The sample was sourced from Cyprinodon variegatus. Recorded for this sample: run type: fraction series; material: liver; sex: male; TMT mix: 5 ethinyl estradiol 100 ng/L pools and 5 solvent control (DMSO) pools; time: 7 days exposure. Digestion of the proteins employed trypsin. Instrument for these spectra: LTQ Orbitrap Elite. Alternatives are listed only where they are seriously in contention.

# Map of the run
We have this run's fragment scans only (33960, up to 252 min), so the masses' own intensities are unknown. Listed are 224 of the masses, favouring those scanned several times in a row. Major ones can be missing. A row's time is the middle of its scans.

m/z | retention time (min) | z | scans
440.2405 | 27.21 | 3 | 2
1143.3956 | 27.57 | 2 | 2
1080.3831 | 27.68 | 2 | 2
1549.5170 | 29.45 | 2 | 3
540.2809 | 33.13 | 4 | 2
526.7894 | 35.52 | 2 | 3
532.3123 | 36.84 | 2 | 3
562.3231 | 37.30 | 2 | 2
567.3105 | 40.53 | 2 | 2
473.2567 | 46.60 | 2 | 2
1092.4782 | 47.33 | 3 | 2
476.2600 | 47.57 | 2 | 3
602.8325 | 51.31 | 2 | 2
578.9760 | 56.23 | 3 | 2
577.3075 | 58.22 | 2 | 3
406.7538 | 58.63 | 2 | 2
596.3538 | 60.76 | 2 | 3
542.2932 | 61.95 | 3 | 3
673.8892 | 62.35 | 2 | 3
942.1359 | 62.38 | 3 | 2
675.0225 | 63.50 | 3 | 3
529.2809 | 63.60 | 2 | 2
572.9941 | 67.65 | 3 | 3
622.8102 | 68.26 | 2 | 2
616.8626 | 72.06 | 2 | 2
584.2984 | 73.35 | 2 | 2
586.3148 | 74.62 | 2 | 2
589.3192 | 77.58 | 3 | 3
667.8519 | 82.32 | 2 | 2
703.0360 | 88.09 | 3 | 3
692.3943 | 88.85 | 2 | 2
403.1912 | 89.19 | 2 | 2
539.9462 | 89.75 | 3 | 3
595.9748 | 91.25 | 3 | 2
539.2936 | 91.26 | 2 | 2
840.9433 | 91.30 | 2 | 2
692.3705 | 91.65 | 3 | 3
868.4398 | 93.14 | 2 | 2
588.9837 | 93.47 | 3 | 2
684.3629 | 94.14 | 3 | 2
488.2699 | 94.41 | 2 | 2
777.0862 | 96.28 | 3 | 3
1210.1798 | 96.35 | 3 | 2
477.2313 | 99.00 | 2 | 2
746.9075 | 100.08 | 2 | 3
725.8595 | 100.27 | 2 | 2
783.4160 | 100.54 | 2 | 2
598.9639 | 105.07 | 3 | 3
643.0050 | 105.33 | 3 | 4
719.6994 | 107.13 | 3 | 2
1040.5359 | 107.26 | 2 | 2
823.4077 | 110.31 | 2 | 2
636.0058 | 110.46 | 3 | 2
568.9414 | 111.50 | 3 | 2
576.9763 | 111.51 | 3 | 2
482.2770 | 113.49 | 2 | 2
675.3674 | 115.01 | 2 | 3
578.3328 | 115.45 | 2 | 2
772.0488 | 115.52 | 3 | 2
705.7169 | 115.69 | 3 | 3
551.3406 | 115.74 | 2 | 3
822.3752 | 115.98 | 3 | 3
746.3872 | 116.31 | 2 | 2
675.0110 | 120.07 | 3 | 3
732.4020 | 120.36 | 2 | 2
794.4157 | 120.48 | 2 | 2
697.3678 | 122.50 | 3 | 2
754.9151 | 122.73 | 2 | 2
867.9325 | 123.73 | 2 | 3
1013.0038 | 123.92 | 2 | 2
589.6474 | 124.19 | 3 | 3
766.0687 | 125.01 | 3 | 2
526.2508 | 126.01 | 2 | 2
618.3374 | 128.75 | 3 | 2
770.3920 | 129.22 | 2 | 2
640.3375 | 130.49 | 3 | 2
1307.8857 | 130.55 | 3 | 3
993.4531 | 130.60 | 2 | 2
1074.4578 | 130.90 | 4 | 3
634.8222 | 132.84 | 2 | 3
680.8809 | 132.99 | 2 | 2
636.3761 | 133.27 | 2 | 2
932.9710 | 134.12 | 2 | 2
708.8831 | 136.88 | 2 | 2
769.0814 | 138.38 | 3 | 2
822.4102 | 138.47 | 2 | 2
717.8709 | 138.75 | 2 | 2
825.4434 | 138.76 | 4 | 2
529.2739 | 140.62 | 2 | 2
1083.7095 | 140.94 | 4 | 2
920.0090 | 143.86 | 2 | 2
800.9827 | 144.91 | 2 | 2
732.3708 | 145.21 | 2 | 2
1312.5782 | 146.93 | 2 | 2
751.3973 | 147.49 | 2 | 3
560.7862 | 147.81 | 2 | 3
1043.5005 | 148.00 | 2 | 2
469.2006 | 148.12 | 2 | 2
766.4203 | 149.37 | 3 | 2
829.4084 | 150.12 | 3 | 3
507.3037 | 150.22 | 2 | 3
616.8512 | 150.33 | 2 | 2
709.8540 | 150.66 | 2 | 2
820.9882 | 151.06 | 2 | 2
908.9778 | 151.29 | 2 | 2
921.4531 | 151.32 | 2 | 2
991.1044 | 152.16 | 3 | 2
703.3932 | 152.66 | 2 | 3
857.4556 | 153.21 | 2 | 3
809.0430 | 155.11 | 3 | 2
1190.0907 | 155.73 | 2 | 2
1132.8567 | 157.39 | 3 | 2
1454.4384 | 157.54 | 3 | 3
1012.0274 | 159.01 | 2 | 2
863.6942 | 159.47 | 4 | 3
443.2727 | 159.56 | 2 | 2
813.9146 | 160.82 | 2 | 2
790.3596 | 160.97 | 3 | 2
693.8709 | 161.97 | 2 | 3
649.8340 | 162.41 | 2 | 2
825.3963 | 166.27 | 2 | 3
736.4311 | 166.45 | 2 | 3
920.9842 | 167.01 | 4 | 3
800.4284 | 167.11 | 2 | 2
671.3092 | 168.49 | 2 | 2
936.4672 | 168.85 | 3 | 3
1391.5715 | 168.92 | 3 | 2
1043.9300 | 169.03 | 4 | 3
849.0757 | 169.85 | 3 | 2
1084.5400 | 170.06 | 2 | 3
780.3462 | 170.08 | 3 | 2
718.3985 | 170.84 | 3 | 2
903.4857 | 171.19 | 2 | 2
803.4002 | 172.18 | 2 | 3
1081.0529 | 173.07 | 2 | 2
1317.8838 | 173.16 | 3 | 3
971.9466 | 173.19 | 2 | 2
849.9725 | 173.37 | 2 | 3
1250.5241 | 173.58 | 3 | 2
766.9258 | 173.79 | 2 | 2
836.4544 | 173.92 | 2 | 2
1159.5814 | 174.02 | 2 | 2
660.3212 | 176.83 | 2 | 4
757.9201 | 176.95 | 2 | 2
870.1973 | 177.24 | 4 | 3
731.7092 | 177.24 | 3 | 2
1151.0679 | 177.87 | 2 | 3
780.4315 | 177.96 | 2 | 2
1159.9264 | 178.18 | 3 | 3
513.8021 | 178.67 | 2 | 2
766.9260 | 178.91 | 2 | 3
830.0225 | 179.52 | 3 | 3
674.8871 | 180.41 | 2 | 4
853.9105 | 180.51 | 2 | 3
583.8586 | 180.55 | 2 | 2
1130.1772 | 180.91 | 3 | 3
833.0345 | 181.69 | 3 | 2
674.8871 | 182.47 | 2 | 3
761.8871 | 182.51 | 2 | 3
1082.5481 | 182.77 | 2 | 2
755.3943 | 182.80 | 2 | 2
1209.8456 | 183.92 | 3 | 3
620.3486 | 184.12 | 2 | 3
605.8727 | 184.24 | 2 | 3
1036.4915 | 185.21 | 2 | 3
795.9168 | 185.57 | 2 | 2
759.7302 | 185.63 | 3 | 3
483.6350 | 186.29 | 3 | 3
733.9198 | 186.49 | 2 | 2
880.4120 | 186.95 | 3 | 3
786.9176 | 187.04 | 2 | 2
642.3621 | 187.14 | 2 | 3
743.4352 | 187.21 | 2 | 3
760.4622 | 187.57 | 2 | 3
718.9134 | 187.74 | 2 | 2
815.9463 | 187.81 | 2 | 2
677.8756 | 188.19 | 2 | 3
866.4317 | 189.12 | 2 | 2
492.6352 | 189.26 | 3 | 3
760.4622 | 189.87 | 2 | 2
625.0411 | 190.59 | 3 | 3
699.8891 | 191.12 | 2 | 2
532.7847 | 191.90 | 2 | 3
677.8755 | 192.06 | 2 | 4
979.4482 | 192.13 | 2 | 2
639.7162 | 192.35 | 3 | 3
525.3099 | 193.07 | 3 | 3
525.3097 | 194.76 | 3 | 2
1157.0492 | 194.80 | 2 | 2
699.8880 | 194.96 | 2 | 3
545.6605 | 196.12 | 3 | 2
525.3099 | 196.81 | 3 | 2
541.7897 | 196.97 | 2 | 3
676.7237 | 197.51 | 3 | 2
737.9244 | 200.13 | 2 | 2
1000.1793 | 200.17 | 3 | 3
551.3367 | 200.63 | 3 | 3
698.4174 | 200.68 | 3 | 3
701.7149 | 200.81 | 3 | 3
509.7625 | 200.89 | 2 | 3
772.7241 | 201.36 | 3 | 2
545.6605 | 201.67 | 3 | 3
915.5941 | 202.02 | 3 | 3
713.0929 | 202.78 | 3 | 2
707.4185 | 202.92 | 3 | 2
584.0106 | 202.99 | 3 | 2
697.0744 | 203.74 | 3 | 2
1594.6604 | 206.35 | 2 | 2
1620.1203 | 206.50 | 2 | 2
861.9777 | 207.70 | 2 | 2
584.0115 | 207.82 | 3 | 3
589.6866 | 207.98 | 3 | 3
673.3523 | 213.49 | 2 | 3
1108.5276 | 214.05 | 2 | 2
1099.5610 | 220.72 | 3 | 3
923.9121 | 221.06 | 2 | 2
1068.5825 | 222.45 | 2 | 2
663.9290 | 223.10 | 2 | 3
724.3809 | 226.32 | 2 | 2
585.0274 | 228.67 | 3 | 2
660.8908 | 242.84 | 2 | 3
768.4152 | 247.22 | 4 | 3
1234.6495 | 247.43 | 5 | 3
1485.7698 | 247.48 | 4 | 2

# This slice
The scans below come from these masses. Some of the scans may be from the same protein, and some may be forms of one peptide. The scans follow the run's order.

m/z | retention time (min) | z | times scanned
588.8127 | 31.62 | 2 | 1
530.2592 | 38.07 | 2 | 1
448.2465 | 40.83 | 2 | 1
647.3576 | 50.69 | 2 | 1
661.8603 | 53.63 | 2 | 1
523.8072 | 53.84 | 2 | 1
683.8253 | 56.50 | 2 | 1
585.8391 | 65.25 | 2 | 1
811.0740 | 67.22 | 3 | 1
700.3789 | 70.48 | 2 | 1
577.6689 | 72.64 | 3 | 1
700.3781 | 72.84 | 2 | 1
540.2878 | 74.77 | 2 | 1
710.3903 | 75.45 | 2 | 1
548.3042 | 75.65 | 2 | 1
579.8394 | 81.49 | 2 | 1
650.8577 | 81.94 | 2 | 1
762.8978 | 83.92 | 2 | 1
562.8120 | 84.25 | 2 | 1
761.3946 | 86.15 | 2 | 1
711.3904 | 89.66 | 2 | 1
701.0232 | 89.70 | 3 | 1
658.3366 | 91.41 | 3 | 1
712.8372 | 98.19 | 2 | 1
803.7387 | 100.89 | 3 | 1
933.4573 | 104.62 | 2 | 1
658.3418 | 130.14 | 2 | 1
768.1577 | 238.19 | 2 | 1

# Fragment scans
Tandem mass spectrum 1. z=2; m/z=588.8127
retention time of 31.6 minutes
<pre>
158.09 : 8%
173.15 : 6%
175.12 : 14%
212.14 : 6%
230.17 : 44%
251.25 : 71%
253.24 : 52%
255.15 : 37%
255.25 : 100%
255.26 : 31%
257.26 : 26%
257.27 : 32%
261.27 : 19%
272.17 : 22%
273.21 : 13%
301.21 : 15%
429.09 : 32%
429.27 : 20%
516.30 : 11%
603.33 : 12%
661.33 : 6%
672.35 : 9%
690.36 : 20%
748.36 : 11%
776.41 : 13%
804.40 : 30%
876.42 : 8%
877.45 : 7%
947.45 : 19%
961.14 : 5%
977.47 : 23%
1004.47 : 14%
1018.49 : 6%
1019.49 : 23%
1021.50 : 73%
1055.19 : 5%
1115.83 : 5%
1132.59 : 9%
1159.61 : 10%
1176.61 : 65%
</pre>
Sequence: [TMT6plex]-AQSSSNTPR 99%
Assigned peaks: 158.09 y1-NH3; 175.12 y1; 230.17 tag ion; 255.15 y2-NH3; 272.17 y2; 273.21 a1; 301.21 b1; 429.27 b2; 516.30 b3; 603.33 b4; 661.33 y6; 672.35 b5-H2O; 690.36 b5; 748.36 y7; 776.41 a6; 804.40 b6; 876.42 y8; 1176.61 parent

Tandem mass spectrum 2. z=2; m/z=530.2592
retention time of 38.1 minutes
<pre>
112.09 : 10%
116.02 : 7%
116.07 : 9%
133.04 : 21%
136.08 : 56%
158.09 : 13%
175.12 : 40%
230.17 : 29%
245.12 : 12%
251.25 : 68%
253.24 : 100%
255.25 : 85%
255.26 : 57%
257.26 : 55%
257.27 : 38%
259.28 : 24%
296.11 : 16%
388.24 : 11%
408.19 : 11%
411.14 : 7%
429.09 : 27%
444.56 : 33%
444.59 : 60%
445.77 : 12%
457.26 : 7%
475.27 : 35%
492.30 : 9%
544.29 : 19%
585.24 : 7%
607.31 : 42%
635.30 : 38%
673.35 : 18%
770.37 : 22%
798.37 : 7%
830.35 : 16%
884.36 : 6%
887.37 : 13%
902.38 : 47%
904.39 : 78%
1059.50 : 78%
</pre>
Sequence: [TMT6plex]-GTSC[Carbamidomethyl]YSR 98%
Assigned peaks: 112.09 imm(R-NH3); 133.04 imm(C(cam)); 136.08 imm(Y); 158.09 y1-NH3; 175.12 y1; 230.17 tag ion; 245.12 y2-NH3; 388.24 b2; 408.19 y3-NH3; 457.26 b3-H2O; 475.27 b3; 585.24 y4; 607.31 a4; 635.30 b4; 770.37 a5; 798.37 b5; 1059.50 parent

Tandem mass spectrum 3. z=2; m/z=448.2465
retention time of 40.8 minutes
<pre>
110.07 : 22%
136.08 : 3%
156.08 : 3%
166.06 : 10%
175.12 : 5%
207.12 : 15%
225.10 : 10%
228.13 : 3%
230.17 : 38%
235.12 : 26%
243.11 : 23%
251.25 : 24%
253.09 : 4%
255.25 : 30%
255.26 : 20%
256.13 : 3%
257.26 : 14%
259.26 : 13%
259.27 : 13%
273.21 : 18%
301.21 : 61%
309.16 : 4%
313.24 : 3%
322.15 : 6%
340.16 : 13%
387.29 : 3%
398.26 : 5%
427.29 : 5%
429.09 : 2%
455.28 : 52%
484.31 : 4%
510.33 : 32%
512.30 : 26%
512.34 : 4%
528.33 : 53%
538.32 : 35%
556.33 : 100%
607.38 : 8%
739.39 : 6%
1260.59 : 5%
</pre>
Sequence: [TMT6plex]-APGTPHS 95%
Assigned peaks: 110.07 imm(H); 207.12 int PH-CO; 225.10 y2-H2O; 230.17 tag ion; 235.12 int PH; 243.11 y2; 256.13 int PGT; 273.21 a1; 301.21 b1; 322.15 y3-H2O; 340.16 y3; 398.26 b2; 427.29 a3; 455.28 b3; 528.33 a4; 538.32 b4-H2O; 556.33 b4

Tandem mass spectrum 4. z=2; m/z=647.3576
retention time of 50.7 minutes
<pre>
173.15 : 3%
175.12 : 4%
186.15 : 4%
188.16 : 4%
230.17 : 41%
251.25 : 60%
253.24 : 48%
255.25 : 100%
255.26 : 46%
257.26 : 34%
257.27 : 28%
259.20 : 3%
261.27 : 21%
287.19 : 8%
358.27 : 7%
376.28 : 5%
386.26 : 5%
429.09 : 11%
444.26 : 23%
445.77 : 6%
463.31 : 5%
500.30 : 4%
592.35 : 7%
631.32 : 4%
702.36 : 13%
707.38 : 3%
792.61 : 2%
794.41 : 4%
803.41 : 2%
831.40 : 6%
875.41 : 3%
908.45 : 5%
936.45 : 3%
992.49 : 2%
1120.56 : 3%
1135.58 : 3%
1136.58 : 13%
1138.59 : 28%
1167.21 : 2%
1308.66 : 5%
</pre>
Sequence: [TMT6plex]-GVNSDESK[TMT6plex] 90%
Assigned peaks: 230.17 tag ion; 259.20 a1; 287.19 b1; 358.27 a2; 376.28 y1; 386.26 b2; 463.31 y2; 500.30 b3; 592.35 y3; 702.36 b5; 707.38 y4; 794.41 y5; 803.41 a6; 831.40 b6; 908.45 y6

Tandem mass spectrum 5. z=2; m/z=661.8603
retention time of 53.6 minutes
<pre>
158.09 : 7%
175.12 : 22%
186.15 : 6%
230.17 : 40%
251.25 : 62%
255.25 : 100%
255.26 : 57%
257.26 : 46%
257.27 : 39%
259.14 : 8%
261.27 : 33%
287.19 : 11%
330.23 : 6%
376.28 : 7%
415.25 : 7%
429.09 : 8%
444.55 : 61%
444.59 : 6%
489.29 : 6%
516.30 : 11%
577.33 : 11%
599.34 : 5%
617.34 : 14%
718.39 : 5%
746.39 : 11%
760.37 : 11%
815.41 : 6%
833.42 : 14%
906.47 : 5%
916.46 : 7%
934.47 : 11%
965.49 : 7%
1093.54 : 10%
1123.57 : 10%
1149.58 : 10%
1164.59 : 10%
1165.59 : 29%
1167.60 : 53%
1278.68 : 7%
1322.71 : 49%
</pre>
Sequence: [TMT6plex]-GAGTTESTLTR 99%
Assigned peaks: 158.09 y1-NH3; 175.12 y1; 230.17 tag ion; 259.14 y2-NH3; 287.19 b1; 330.23 a2; 415.25 b3; 516.30 b4; 577.33 y5; 599.34 b5-H2O; 617.34 b5; 718.39 a6; 746.39 b6; 815.41 b7-H2O; 833.42 b7; 906.47 a8; 916.46 b8-H2O; 934.47 b8; 965.49 y9; 1322.71 parent

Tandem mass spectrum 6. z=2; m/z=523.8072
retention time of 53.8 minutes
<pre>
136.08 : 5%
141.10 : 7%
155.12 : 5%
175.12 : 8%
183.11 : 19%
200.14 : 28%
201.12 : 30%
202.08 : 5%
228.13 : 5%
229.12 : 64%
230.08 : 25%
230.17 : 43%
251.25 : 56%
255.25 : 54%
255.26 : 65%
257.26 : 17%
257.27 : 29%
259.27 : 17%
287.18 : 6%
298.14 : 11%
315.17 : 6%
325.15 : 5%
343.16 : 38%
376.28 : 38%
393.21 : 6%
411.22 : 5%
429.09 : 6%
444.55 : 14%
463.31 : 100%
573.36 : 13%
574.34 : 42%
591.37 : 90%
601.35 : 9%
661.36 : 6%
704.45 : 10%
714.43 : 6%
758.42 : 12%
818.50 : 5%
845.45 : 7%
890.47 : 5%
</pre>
Sequence: LDNIQSK[TMT6plex] 99%
Assigned peaks: 200.14 int NI-CO; 201.12 a2; 202.08 int DN-CO; 228.13 int NI; 229.12 b2; 230.08 int DN; 230.17 tag ion; 315.17 a3; 325.15 b3-H2O; 343.16 b3; 376.28 y1; 463.31 y2; 573.36 y3-H2O; 574.34 y3-NH3; 591.37 y3; 704.45 y4; 818.50 y5

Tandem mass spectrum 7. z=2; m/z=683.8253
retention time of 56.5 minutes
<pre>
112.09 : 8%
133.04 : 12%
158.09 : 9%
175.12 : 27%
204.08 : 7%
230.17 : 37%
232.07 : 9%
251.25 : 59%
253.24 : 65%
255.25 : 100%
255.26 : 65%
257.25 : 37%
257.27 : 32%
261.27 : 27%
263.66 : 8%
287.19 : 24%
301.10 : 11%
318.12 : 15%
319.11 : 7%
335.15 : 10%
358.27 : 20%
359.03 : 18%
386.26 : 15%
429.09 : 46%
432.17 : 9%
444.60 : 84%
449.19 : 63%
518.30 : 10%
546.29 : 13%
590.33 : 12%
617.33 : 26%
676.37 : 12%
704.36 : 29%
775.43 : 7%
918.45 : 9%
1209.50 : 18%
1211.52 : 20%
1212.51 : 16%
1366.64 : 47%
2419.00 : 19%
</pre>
Sequence: [TMT6plex]-GVC[Carbamidomethyl]ASVDNC[Carbamidomethyl]R 99%
Assigned peaks: 112.09 imm(R-NH3); 133.04 imm(C(cam)); 158.09 y1-NH3; 175.12 y1; 230.17 tag ion; 287.19 b1; 301.10 int C[Carbamidomethyl]AS-H2O; 318.12 y2-NH3; 319.11 int C[Carbamidomethyl]AS; 335.15 y2; 358.27 a2; 386.26 b2; 432.17 y3-NH3; 449.19 y3; 518.30 a3; 546.29 b3; 617.33 b4; 676.37 a5; 704.36 b5; 918.45 b7; 1366.64 parent

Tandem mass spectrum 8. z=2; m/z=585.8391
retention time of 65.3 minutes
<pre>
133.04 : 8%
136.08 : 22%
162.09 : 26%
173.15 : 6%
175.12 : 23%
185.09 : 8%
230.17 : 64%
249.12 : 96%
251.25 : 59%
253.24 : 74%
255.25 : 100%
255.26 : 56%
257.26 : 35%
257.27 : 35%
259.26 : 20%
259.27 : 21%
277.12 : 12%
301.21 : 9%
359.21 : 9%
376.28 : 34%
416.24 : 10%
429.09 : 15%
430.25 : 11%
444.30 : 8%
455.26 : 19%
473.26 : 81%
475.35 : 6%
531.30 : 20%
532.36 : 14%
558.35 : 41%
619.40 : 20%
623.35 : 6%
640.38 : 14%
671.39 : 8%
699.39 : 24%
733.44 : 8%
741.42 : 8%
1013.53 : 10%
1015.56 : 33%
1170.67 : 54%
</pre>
Sequence: [TMT6plex]-AETPAPSIR 85%
Assigned peaks: 175.12 y1; 230.17 tag ion; 301.21 b1; 430.25 b2; 455.26 y4-NH3; 531.30 b3; 623.35 y6-NH3; 640.38 y6; 671.39 a5; 699.39 b5; 741.42 y7; 1170.67 parent

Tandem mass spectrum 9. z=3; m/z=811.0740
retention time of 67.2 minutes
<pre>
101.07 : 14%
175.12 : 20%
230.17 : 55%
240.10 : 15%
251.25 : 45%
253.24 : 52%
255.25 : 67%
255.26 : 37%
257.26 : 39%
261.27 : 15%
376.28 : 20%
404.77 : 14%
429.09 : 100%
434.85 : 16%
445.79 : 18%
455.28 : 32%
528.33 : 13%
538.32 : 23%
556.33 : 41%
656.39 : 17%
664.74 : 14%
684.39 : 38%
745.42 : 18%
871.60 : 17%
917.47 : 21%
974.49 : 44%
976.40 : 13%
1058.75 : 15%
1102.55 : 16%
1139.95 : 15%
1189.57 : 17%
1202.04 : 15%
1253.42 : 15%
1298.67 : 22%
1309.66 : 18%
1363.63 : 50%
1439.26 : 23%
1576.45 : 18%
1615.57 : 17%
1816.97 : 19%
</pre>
Sequence: [TMT6plex]-GPATQQQQSSSQGGDQELVTR 99%
Assigned peaks: 101.07 imm(Q); 175.12 y1; 230.17 tag ion; 455.28 b3; 528.33 a4; 538.32 b4-H2O; 556.33 b4; 656.39 a5; 684.39 b5; 745.42 y6; 917.47 y8; 974.49 y9; 1102.55 y10; 1189.57 y11; 1363.63 y13

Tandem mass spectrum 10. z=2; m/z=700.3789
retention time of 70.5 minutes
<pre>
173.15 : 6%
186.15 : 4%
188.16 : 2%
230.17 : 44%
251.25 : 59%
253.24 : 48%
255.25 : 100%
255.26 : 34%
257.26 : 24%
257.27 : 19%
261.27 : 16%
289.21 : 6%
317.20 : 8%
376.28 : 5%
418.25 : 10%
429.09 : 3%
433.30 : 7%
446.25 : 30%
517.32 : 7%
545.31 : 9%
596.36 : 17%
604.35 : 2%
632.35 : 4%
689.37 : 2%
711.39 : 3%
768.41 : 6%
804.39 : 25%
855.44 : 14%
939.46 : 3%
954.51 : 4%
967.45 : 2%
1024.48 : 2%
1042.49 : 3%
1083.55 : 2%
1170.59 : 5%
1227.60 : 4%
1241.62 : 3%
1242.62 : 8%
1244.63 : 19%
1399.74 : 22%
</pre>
Sequence: [TMT6plex]-SEVSGDYGK[TMT6plex] 99%
Assigned peaks: 230.17 tag ion; 289.21 a1; 317.20 b1; 376.28 y1; 418.25 a2; 433.30 y2; 446.25 b2; 517.32 a3; 545.31 b3; 596.36 y3; 604.35 a4; 632.35 b4; 689.37 b5; 711.39 y4; 768.41 y5; 804.39 b6; 855.44 y6; 939.46 a7; 954.51 y7; 967.45 b7; 1024.48 b8; 1083.55 y8; 1399.74 parent

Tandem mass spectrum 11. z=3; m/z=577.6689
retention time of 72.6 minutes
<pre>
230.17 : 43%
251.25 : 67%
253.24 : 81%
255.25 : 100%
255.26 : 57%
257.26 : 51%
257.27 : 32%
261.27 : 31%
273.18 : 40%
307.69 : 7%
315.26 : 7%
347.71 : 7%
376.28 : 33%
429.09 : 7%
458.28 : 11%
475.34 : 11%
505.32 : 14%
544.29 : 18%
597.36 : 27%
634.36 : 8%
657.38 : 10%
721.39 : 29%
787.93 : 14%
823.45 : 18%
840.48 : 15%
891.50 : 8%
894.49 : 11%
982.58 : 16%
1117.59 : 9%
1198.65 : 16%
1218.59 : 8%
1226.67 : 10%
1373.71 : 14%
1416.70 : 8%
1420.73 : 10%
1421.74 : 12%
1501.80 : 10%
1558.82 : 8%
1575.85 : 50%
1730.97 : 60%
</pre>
Sequence: [TMT6plex]-IDRPEAVSEEK[TMT6plex] 90%
Assigned peaks: 230.17 tag ion; 307.69 b3++; 315.26 a1; 347.71 b4-NH3++; 376.28 y1; 458.28 b2; 505.32 y2; 597.36 b3-NH3; 634.36 y3; 721.39 y4; 823.45 b5-NH3; 840.48 b5; 891.50 y6; 894.49 b6-NH3; 1117.59 y8; 1198.65 a9; 1226.67 b9; 1730.97 parent

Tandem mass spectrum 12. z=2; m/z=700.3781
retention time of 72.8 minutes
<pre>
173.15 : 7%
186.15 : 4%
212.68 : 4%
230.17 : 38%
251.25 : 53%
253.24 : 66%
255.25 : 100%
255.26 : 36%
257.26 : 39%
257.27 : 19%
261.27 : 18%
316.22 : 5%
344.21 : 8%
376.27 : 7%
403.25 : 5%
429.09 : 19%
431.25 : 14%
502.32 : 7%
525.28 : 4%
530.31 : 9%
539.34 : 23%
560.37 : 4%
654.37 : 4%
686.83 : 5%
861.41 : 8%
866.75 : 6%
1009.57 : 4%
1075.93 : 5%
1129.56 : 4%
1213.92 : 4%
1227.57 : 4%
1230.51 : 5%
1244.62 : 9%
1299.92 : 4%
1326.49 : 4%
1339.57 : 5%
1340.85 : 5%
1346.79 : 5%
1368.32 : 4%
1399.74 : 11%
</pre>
Sequence: [TMT6plex]-NSVTDDYK[TMT6plex] 99%
Assigned peaks: 230.17 tag ion; 316.22 a1; 344.21 b1; 376.27 y1; 403.25 a2; 431.25 b2; 502.32 a3; 530.31 b3; 539.34 y2; 654.37 y3; 861.41 b6; 1399.74 parent

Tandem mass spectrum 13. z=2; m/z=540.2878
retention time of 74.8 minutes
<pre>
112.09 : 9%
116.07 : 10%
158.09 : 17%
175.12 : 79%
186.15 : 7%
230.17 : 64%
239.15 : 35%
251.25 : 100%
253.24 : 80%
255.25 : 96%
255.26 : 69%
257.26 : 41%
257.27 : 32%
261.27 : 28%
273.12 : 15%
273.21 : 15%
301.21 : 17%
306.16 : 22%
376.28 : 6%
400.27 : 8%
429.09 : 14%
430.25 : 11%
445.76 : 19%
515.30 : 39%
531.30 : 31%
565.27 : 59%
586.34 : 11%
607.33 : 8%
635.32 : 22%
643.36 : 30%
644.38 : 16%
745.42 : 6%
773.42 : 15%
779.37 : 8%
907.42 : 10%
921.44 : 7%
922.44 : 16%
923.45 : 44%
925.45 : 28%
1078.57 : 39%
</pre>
Sequence: [TMT6plex]-AVDAGFDR 99%
Assigned peaks: 112.09 imm(R-NH3); 158.09 y1-NH3; 175.12 y1; 230.17 tag ion; 273.12 y2-NH3; 273.21 a1; 301.21 b1; 400.27 b2; 515.30 b3; 565.27 y5; 586.34 b4; 643.36 b5; 779.37 y7

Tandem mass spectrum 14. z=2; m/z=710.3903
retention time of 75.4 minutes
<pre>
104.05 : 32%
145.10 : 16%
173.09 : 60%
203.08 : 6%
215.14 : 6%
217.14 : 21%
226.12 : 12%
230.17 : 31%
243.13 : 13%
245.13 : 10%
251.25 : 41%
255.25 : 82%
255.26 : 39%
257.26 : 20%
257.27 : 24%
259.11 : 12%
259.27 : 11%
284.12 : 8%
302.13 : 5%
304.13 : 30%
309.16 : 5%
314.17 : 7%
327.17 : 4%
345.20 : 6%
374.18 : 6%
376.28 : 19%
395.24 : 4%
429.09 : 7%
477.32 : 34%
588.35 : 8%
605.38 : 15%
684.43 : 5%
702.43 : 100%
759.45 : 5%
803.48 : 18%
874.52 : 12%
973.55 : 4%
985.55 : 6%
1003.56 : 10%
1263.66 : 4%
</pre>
Sequence: TAMLEATPQTK[TMT6plex] 99%
Assigned peaks: 104.05 imm(M); 145.10 a2; 173.09 b2; 203.08 int AM; 215.14 int LE-CO; 217.14 int ML-CO; 226.12 int PQ; 230.17 tag ion; 243.13 int LE; 245.13 int ML; 284.12 int EAT-H2O; 302.13 int EAT; 304.13 b3; 309.16 int TPQ-H2O; 314.17 int LEA; 327.17 int TPQ; 374.18 int MLE; 376.28 y1; 477.32 y2; 588.35 y3-NH3; 605.38 y3; 684.43 y4-H2O; 702.43 y4; 803.48 y5; 874.52 y6; 985.55 y7-H2O; 1003.56 y7

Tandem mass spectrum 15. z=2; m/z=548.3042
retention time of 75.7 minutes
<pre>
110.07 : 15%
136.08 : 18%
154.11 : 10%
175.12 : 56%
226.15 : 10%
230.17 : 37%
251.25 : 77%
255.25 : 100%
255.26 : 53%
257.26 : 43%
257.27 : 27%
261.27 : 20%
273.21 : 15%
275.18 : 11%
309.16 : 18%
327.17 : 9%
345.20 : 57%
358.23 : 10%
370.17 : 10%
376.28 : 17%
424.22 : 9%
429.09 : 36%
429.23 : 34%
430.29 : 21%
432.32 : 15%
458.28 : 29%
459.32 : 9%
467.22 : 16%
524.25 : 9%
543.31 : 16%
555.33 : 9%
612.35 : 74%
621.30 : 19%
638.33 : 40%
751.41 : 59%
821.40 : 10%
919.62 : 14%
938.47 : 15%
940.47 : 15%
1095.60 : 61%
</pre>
Sequence: [TMT6plex]-DLPGPPDR 99%
Assigned peaks: 175.12 y1; 230.17 tag ion; 345.20 b1; 370.17 y3-NH3; 430.29 a2; 458.28 b2; 467.22 y4-NH3; 524.25 y5-NH3; 555.33 b3; 612.35 b4; 621.30 y6-NH3; 638.33 y6; 751.41 y7; 1095.60 parent

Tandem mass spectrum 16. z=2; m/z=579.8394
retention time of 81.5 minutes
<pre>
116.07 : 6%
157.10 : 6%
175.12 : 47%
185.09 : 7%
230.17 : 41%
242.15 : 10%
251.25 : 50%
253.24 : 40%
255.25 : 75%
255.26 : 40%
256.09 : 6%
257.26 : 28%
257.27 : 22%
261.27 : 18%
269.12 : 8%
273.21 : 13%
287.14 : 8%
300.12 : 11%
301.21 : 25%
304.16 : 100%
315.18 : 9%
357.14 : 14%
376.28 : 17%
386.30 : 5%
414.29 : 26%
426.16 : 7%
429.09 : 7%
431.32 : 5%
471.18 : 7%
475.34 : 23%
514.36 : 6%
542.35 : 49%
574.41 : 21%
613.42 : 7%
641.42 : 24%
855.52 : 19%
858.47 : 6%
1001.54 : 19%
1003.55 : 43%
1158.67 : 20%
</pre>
Sequence: [TMT6plex]-ALQVVDER 99%
Assigned peaks: 175.12 y1; 230.17 tag ion; 273.21 a1; 287.14 y2-NH3; 301.21 b1; 304.16 y2; 386.30 a2; 414.29 b2; 514.36 a3; 542.35 b3; 613.42 a4; 641.42 b4; 855.52 b6; 858.47 y7; 1158.67 parent

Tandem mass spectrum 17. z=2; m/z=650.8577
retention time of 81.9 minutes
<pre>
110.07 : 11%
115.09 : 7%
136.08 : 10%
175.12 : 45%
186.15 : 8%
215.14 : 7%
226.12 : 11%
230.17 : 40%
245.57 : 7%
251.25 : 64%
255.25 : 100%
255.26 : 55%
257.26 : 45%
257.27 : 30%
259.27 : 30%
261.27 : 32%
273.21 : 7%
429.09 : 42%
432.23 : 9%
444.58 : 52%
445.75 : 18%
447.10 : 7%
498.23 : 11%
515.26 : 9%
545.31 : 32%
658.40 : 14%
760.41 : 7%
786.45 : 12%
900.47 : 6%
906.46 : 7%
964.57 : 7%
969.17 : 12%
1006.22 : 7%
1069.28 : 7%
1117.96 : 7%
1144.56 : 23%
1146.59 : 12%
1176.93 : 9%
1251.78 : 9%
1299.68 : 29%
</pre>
Sequence: [TMT6plex]-DSLLQPQDR 98%
Assigned peaks: 175.12 y1; 230.17 tag ion; 432.23 b2; 498.23 y4-NH3; 515.26 y4; 545.31 b3; 658.40 b4; 786.45 b5

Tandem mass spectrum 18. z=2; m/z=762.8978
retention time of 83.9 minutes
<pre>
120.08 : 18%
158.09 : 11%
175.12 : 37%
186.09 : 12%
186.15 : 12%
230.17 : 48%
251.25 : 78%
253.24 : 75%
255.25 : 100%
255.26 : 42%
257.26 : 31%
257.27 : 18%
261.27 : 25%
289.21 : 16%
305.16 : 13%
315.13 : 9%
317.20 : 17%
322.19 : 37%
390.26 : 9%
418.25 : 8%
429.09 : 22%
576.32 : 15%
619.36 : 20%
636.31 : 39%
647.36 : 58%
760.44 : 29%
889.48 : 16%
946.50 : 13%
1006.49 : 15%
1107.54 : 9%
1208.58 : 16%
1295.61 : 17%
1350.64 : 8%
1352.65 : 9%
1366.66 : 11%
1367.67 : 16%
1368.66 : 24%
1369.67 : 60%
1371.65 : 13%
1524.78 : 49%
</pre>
Sequence: [TMT6plex]-STTGALEGQEFR 99%
Assigned peaks: 120.08 imm(F); 158.09 y1-NH3; 175.12 y1; 230.17 tag ion; 289.21 a1; 305.16 y2-NH3; 315.13 int EGQ; 317.20 b1; 322.19 y2; 390.26 a2; 418.25 b2; 576.32 b4; 619.36 a5; 636.31 y5; 647.36 b5; 760.44 b6; 889.48 b7; 946.50 b8; 1006.49 y9; 1107.54 y10; 1208.58 y11; 1524.78 parent

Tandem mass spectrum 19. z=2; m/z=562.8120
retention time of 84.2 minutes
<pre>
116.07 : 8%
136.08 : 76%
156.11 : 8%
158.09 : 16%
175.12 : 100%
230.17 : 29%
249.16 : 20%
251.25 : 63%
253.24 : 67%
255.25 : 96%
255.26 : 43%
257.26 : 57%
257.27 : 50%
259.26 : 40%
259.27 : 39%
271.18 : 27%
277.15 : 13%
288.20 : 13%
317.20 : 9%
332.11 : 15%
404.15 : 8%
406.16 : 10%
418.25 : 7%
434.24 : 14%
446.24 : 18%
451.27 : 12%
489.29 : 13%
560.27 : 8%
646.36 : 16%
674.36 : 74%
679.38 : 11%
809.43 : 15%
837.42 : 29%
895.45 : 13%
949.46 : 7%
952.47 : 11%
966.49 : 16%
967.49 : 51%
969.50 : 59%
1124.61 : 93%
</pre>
Sequence: [TMT6plex]-SEDIYLR 70%
Assigned peaks: 136.08 imm(Y); 158.09 y1-NH3; 175.12 y1; 230.17 tag ion; 271.18 y2-NH3; 288.20 y2; 317.20 b1; 418.25 a2; 434.24 y3-NH3; 446.24 b2; 451.27 y3; 646.36 a4; 674.36 b4; 679.38 y5; 809.43 a5; 837.42 b5; 1124.61 parent

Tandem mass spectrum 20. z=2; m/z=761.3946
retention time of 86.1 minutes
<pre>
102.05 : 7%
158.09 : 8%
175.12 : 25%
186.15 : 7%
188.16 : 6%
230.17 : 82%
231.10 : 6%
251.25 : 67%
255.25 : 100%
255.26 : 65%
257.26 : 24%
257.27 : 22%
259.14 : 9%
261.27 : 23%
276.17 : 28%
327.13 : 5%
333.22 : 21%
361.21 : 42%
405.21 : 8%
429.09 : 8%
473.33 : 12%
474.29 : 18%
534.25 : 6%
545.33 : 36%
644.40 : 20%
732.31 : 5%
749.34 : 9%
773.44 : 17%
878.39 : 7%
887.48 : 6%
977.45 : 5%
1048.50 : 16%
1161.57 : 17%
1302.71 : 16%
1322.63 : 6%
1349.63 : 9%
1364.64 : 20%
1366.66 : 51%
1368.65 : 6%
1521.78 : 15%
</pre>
Sequence: [TMT6plex]-MIAVENTEETR 99%
Assigned peaks: 102.05 imm(E); 158.09 y1-NH3; 175.12 y1; 230.17 tag ion; 259.14 y2-NH3; 276.17 y2; 333.22 a1; 361.21 b1; 405.21 y3; 474.29 b2; 534.25 y4; 545.33 b3; 644.40 b4; 732.31 y6-NH3; 749.34 y6; 773.44 b5; 878.39 y7; 887.48 b6; 977.45 y8; 1048.50 y9; 1161.57 y10; 1521.78 parent

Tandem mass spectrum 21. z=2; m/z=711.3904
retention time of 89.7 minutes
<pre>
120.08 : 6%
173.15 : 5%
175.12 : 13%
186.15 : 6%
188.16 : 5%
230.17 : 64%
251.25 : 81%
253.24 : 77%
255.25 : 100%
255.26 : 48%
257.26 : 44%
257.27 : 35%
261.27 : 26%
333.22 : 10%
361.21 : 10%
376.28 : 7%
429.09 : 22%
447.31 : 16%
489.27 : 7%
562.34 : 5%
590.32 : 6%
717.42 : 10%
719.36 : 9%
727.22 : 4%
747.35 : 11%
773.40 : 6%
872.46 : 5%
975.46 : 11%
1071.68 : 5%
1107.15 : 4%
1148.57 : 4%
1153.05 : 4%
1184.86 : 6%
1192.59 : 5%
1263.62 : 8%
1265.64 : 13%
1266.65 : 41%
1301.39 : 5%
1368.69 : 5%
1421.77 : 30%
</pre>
Sequence: [TMT6plex]-MQEELDAK[TMT6plex] 90%
Assigned peaks: 230.17 tag ion; 333.22 a1; 361.21 b1; 376.28 y1; 447.31 y2; 489.27 b2; 562.34 y3; 590.32 a3; 719.36 a4; 747.35 b4; 975.46 b6; 1421.77 parent

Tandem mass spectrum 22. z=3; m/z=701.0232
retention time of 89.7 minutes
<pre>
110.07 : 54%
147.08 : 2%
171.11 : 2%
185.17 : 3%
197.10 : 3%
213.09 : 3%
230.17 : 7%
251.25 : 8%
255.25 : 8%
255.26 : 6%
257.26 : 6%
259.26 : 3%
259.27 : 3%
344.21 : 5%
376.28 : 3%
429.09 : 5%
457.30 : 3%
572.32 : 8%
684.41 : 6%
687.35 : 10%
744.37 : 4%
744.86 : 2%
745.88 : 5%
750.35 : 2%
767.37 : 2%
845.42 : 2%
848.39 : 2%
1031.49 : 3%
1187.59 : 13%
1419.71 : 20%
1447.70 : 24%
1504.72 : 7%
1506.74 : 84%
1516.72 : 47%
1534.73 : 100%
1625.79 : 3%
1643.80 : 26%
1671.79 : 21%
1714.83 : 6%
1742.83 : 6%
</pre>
Sequence: [TMT6plex]-NIDDGTADRPYSHALVAG 99%
Assigned peaks: 110.07 imm(H); 147.08 y2; 171.11 int VA; 230.17 tag ion; 344.21 b1; 457.30 b2; 572.32 b3; 687.35 b4; 744.37 b5; 845.42 b6; 1031.49 b8; 1187.59 b9; 1419.71 a11; 1447.70 b11; 1506.74 a12; 1516.72 b12-H2O; 1534.73 b12; 1643.80 a13; 1671.79 b13; 1714.83 a14; 1742.83 b14

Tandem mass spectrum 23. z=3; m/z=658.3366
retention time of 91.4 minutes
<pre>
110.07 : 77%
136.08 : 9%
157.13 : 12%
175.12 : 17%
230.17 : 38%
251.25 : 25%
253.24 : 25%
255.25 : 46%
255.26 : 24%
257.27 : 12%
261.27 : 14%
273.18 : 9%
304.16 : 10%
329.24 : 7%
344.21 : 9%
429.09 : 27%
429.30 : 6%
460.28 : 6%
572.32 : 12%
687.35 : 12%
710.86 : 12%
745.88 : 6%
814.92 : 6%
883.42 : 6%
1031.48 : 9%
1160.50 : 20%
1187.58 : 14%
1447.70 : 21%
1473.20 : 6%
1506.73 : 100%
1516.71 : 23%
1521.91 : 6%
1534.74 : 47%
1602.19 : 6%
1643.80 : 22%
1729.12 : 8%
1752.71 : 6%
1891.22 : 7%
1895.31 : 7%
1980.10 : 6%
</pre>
Compared with scan 22, the neutral mass is about 128.06 Da lighter. Recurring here: that scan's b1, b3, b4, b8, b9, b11 and b12.
Sequence: [TMT6plex]-NIDDGTADRPYSHALV 99%
Assigned peaks: 110.07 imm(H); 136.08 imm(Y); 230.17 tag ion; 344.21 b1; 429.30 a2; 572.32 b3; 687.35 b4; 1031.48 b8; 1187.58 b9; 1447.70 b11; 1506.73 a12; 1516.71 y14; 1534.74 b12

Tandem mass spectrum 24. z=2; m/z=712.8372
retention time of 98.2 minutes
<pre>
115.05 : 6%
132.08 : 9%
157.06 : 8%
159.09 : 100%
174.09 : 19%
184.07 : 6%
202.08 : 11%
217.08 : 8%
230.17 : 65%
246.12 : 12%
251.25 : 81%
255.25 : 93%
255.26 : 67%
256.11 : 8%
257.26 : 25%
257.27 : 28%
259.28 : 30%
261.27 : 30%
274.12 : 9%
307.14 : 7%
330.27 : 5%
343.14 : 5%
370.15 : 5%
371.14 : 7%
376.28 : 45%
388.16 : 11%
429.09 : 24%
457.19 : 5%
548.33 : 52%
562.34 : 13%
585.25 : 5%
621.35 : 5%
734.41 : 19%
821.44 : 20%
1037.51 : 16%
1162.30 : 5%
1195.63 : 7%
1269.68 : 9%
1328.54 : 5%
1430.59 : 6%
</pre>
Sequence: NSWSESWGDK[TMT6plex] 99%
Assigned peaks: 159.09 imm(W); 174.09 a2; 184.07 b2-H2O; 202.08 b2; 230.17 tag ion; 370.15 b3-H2O; 371.14 b3-NH3; 376.28 y1; 388.16 b3; 457.19 b4-H2O; 548.33 y3; 734.41 y4; 821.44 y5; 1037.51 y7

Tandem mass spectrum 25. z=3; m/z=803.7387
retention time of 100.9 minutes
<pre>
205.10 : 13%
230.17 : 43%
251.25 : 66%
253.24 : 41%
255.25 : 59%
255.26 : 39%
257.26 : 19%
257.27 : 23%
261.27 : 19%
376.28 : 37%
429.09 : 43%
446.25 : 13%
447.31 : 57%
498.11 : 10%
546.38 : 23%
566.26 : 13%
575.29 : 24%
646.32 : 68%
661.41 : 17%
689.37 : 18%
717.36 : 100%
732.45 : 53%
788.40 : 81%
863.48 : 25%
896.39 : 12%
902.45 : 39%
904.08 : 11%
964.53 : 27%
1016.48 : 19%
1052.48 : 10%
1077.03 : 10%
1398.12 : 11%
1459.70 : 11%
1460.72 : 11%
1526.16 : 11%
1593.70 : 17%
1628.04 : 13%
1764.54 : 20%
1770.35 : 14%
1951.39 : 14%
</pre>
Sequence: [TMT6plex]-SEEAAANNDSGAVTMADVAK[TMT6plex] 99%
Assigned peaks: 230.17 tag ion; 376.28 y1; 446.25 b2; 447.31 y2; 546.38 y3; 575.29 b3; 646.32 b4; 661.41 y4; 689.37 a5; 717.36 b5; 732.45 y5; 788.40 b6; 863.48 y6; 902.45 b7; 964.53 y7; 1016.48 b8

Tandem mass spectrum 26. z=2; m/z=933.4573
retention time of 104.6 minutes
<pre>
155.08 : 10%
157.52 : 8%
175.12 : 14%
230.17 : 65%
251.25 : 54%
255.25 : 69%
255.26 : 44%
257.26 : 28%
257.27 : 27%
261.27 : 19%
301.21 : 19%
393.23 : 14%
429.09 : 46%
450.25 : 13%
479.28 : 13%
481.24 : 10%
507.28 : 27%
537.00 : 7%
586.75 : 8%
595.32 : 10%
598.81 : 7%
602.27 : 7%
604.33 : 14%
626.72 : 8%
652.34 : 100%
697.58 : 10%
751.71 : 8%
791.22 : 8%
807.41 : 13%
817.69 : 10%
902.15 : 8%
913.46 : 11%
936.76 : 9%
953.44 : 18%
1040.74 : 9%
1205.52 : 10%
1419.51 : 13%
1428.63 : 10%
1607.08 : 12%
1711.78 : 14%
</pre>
Sequence: [TMT6plex]-YGGPPPDWDGPPPER 99%
Assigned peaks: 175.12 y1; 230.17 tag ion; 393.23 b1; 450.25 b2; 479.28 a3; 481.24 y4-NH3; 507.28 b3; 595.32 y5; 604.33 b4; 652.34 y6; 913.46 b7; 953.44 y8

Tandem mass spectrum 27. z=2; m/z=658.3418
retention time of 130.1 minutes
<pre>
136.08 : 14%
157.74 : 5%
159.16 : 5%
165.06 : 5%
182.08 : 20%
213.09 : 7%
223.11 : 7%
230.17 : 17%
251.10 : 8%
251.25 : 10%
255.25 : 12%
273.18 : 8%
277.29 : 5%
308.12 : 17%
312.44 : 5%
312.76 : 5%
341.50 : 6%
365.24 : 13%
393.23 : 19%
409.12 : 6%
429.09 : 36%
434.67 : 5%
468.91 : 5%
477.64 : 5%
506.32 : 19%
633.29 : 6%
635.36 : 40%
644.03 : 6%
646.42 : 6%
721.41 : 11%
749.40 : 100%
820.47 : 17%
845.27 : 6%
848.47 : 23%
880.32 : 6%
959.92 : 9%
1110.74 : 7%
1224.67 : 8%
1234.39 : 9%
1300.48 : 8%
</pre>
Sequence: [TMT6plex]-YLENVAAGSY 99%
Assigned peaks: 136.08 imm(Y); 182.08 y1; 230.17 tag ion; 251.10 y2-H2O; 308.12 y3-H2O; 365.24 a1; 393.23 b1; 506.32 b2; 635.36 b3; 721.41 a4; 749.40 b4; 820.47 a5; 848.47 b5

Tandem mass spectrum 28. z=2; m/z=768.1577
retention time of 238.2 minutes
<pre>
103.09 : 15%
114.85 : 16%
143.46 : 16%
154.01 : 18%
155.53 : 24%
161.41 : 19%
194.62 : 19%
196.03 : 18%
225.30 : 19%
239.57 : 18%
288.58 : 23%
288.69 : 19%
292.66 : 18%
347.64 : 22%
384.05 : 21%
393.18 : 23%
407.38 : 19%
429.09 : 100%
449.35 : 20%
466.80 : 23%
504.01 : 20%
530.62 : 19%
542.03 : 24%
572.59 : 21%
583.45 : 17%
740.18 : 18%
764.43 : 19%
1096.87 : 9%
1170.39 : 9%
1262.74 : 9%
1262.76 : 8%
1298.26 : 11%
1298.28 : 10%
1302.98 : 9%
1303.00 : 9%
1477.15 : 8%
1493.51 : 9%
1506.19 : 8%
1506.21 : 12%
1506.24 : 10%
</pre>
Sequence: no confident match

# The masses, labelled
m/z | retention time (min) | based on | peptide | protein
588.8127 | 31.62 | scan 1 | [TMT6plex]-AQSSSNTPR | HECT, UBA and WWE domain containing E3 ubiquitin protein ligase 1 (A0A3Q2GRE3)
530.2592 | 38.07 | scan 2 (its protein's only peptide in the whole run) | [TMT6plex]-GTSC[Carbamidomethyl]YSR | Serine hydroxymethyltransferase (A0A3Q2EBC7) (rests on one peptide)
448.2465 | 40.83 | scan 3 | [TMT6plex]-APGTPHS | Ribosomal protein L18 (A0A3Q2CMU1)
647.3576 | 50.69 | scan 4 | [TMT6plex]-GVNSDESK[TMT6plex] | HECT, UBA and WWE domain containing E3 ubiquitin protein ligase 1 (A0A3Q2GRE3)
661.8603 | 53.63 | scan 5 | [TMT6plex]-GAGTTESTLTR | Annexin (A0A3Q2CUX3)
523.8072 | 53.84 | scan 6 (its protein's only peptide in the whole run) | LDNIQSK[TMT6plex] | Glutathione S-transferase (A0A3Q2GP25) (rests on one peptide)
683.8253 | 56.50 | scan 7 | [TMT6plex]-GVC[Carbamidomethyl]ASVDNC[Carbamidomethyl]R | APOBEC1 complementation factor (A0A3Q2CSH6)
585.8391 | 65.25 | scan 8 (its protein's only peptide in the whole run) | [TMT6plex]-AETPAPSIR | Rho guanine nucleotide exchange factor (GEF) 1 (A0A3Q2D1S0) (rests on one peptide)
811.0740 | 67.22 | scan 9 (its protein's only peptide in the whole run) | [TMT6plex]-GPATQQQQSSSQGGDQELVTR | a variant or close relative of Eukaryotic translation elongation factor 1 delta a (guanine nucleotide exchange protein) (A0A3Q2C7E1) (rests on one peptide)
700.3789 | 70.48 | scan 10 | [TMT6plex]-SEVSGDYGK[TMT6plex] | Annexin (A0A3Q2CUX3)
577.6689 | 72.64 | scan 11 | [TMT6plex]-IDRPEAVSEEK[TMT6plex] | small monomeric GTPase (A0A3Q2EJB3)
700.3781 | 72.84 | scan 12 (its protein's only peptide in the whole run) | [TMT6plex]-NSVTDDYK[TMT6plex] | non-specific serine/threonine protein kinase (A0A3Q2CGH2) (rests on one peptide)
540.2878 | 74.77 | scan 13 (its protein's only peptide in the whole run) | [TMT6plex]-AVDAGFDR | Glucosidase, alpha; neutral C (A0A3Q2FK16) (rests on one peptide)
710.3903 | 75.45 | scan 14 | TAMLEATPQTK[TMT6plex] | Monocarboxylate transporter 1 (A0A3Q2CSP5)
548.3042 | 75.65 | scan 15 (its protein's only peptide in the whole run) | [TMT6plex]-DLPGPPDR | Uncharacterized protein (A0A3Q2CF87) (rests on one peptide)
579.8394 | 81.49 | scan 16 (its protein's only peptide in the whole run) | [TMT6plex]-ALQVVDER | FAD synthase (A0A3Q2DK69) (rests on one peptide)
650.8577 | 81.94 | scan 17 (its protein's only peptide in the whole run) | [TMT6plex]-DSLLQPQDR | Inner nuclear membrane protein Man1 (A0A3Q2E956) (rests on one peptide)
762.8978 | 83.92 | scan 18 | [TMT6plex]-STTGALEGQEFR | Zgc:174153 (A0A3Q2E593)
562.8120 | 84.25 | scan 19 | [TMT6plex]-SEDIYLR (uncertain) | Ribosomal protein L18 (A0A3Q2CMU1), if the peptide is right
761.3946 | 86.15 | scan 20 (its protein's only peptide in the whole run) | [TMT6plex]-MIAVENTEETR | Ig-like domain-containing protein (A0A3Q2CJA8) (rests on one peptide)
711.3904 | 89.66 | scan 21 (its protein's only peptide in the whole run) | [TMT6plex]-MQEELDAK[TMT6plex] | Selenoprotein S (A0A3Q2FNT0) (rests on one peptide)
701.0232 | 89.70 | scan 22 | [TMT6plex]-NIDDGTADRPYSHALVAG | 60S ribosomal protein L27 (A0A3Q2D2Q8)
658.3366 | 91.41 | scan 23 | [TMT6plex]-NIDDGTADRPYSHALV | 60S ribosomal protein L27 (A0A3Q2D2Q8)
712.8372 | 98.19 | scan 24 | NSWSESWGDK[TMT6plex] | Zgc:174153 (A0A3Q2E593)
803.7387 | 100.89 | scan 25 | [TMT6plex]-SEEAAANNDSGAVTMADVAK[TMT6plex] | Monocarboxylate transporter 1 (A0A3Q2CSP5)
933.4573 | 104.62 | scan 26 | [TMT6plex]-YGGPPPDWDGPPPER | APOBEC1 complementation factor (A0A3Q2CSH6)
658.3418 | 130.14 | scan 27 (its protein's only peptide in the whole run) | [TMT6plex]-YLENVAAGSY | Glutathione S-transferase rho (A0A3Q2E7S7) (rests on one peptide)
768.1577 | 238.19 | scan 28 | unknown | -

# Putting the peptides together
- Scans 1 and 4: 2 peptides of HECT, UBA and WWE domain containing E3 ubiquitin protein ligase 1 (A0A3Q2GRE3). These scans cover residues 524-532 and 2138-2145 of its 2497 residues.
- Scans 5 and 10: 2 peptides of Annexin (A0A3Q2CUX3). These scans cover residues 163-171 and 281-291 of its 340 residues.
- Scans 7 and 26: 2 peptides of APOBEC1 complementation factor (A0A3Q2CSH6). These scans cover residues 41-55 and 129-138 of its 602 residues.
- Scans 14 and 25: 2 peptides of Monocarboxylate transporter 1 (A0A3Q2CSP5). These scans cover residues 443-473 of its 479 residues.
- Scans 18 and 24: 2 peptides of Zgc:174153 (A0A3Q2E593). These scans cover residues 143-154 and 303-312 of its 336 residues.
- Scans 22 and 23: 2 peptides of 60S ribosomal protein L27 (A0A3Q2D2Q8). These scans cover residues 28-45 of its 136 residues.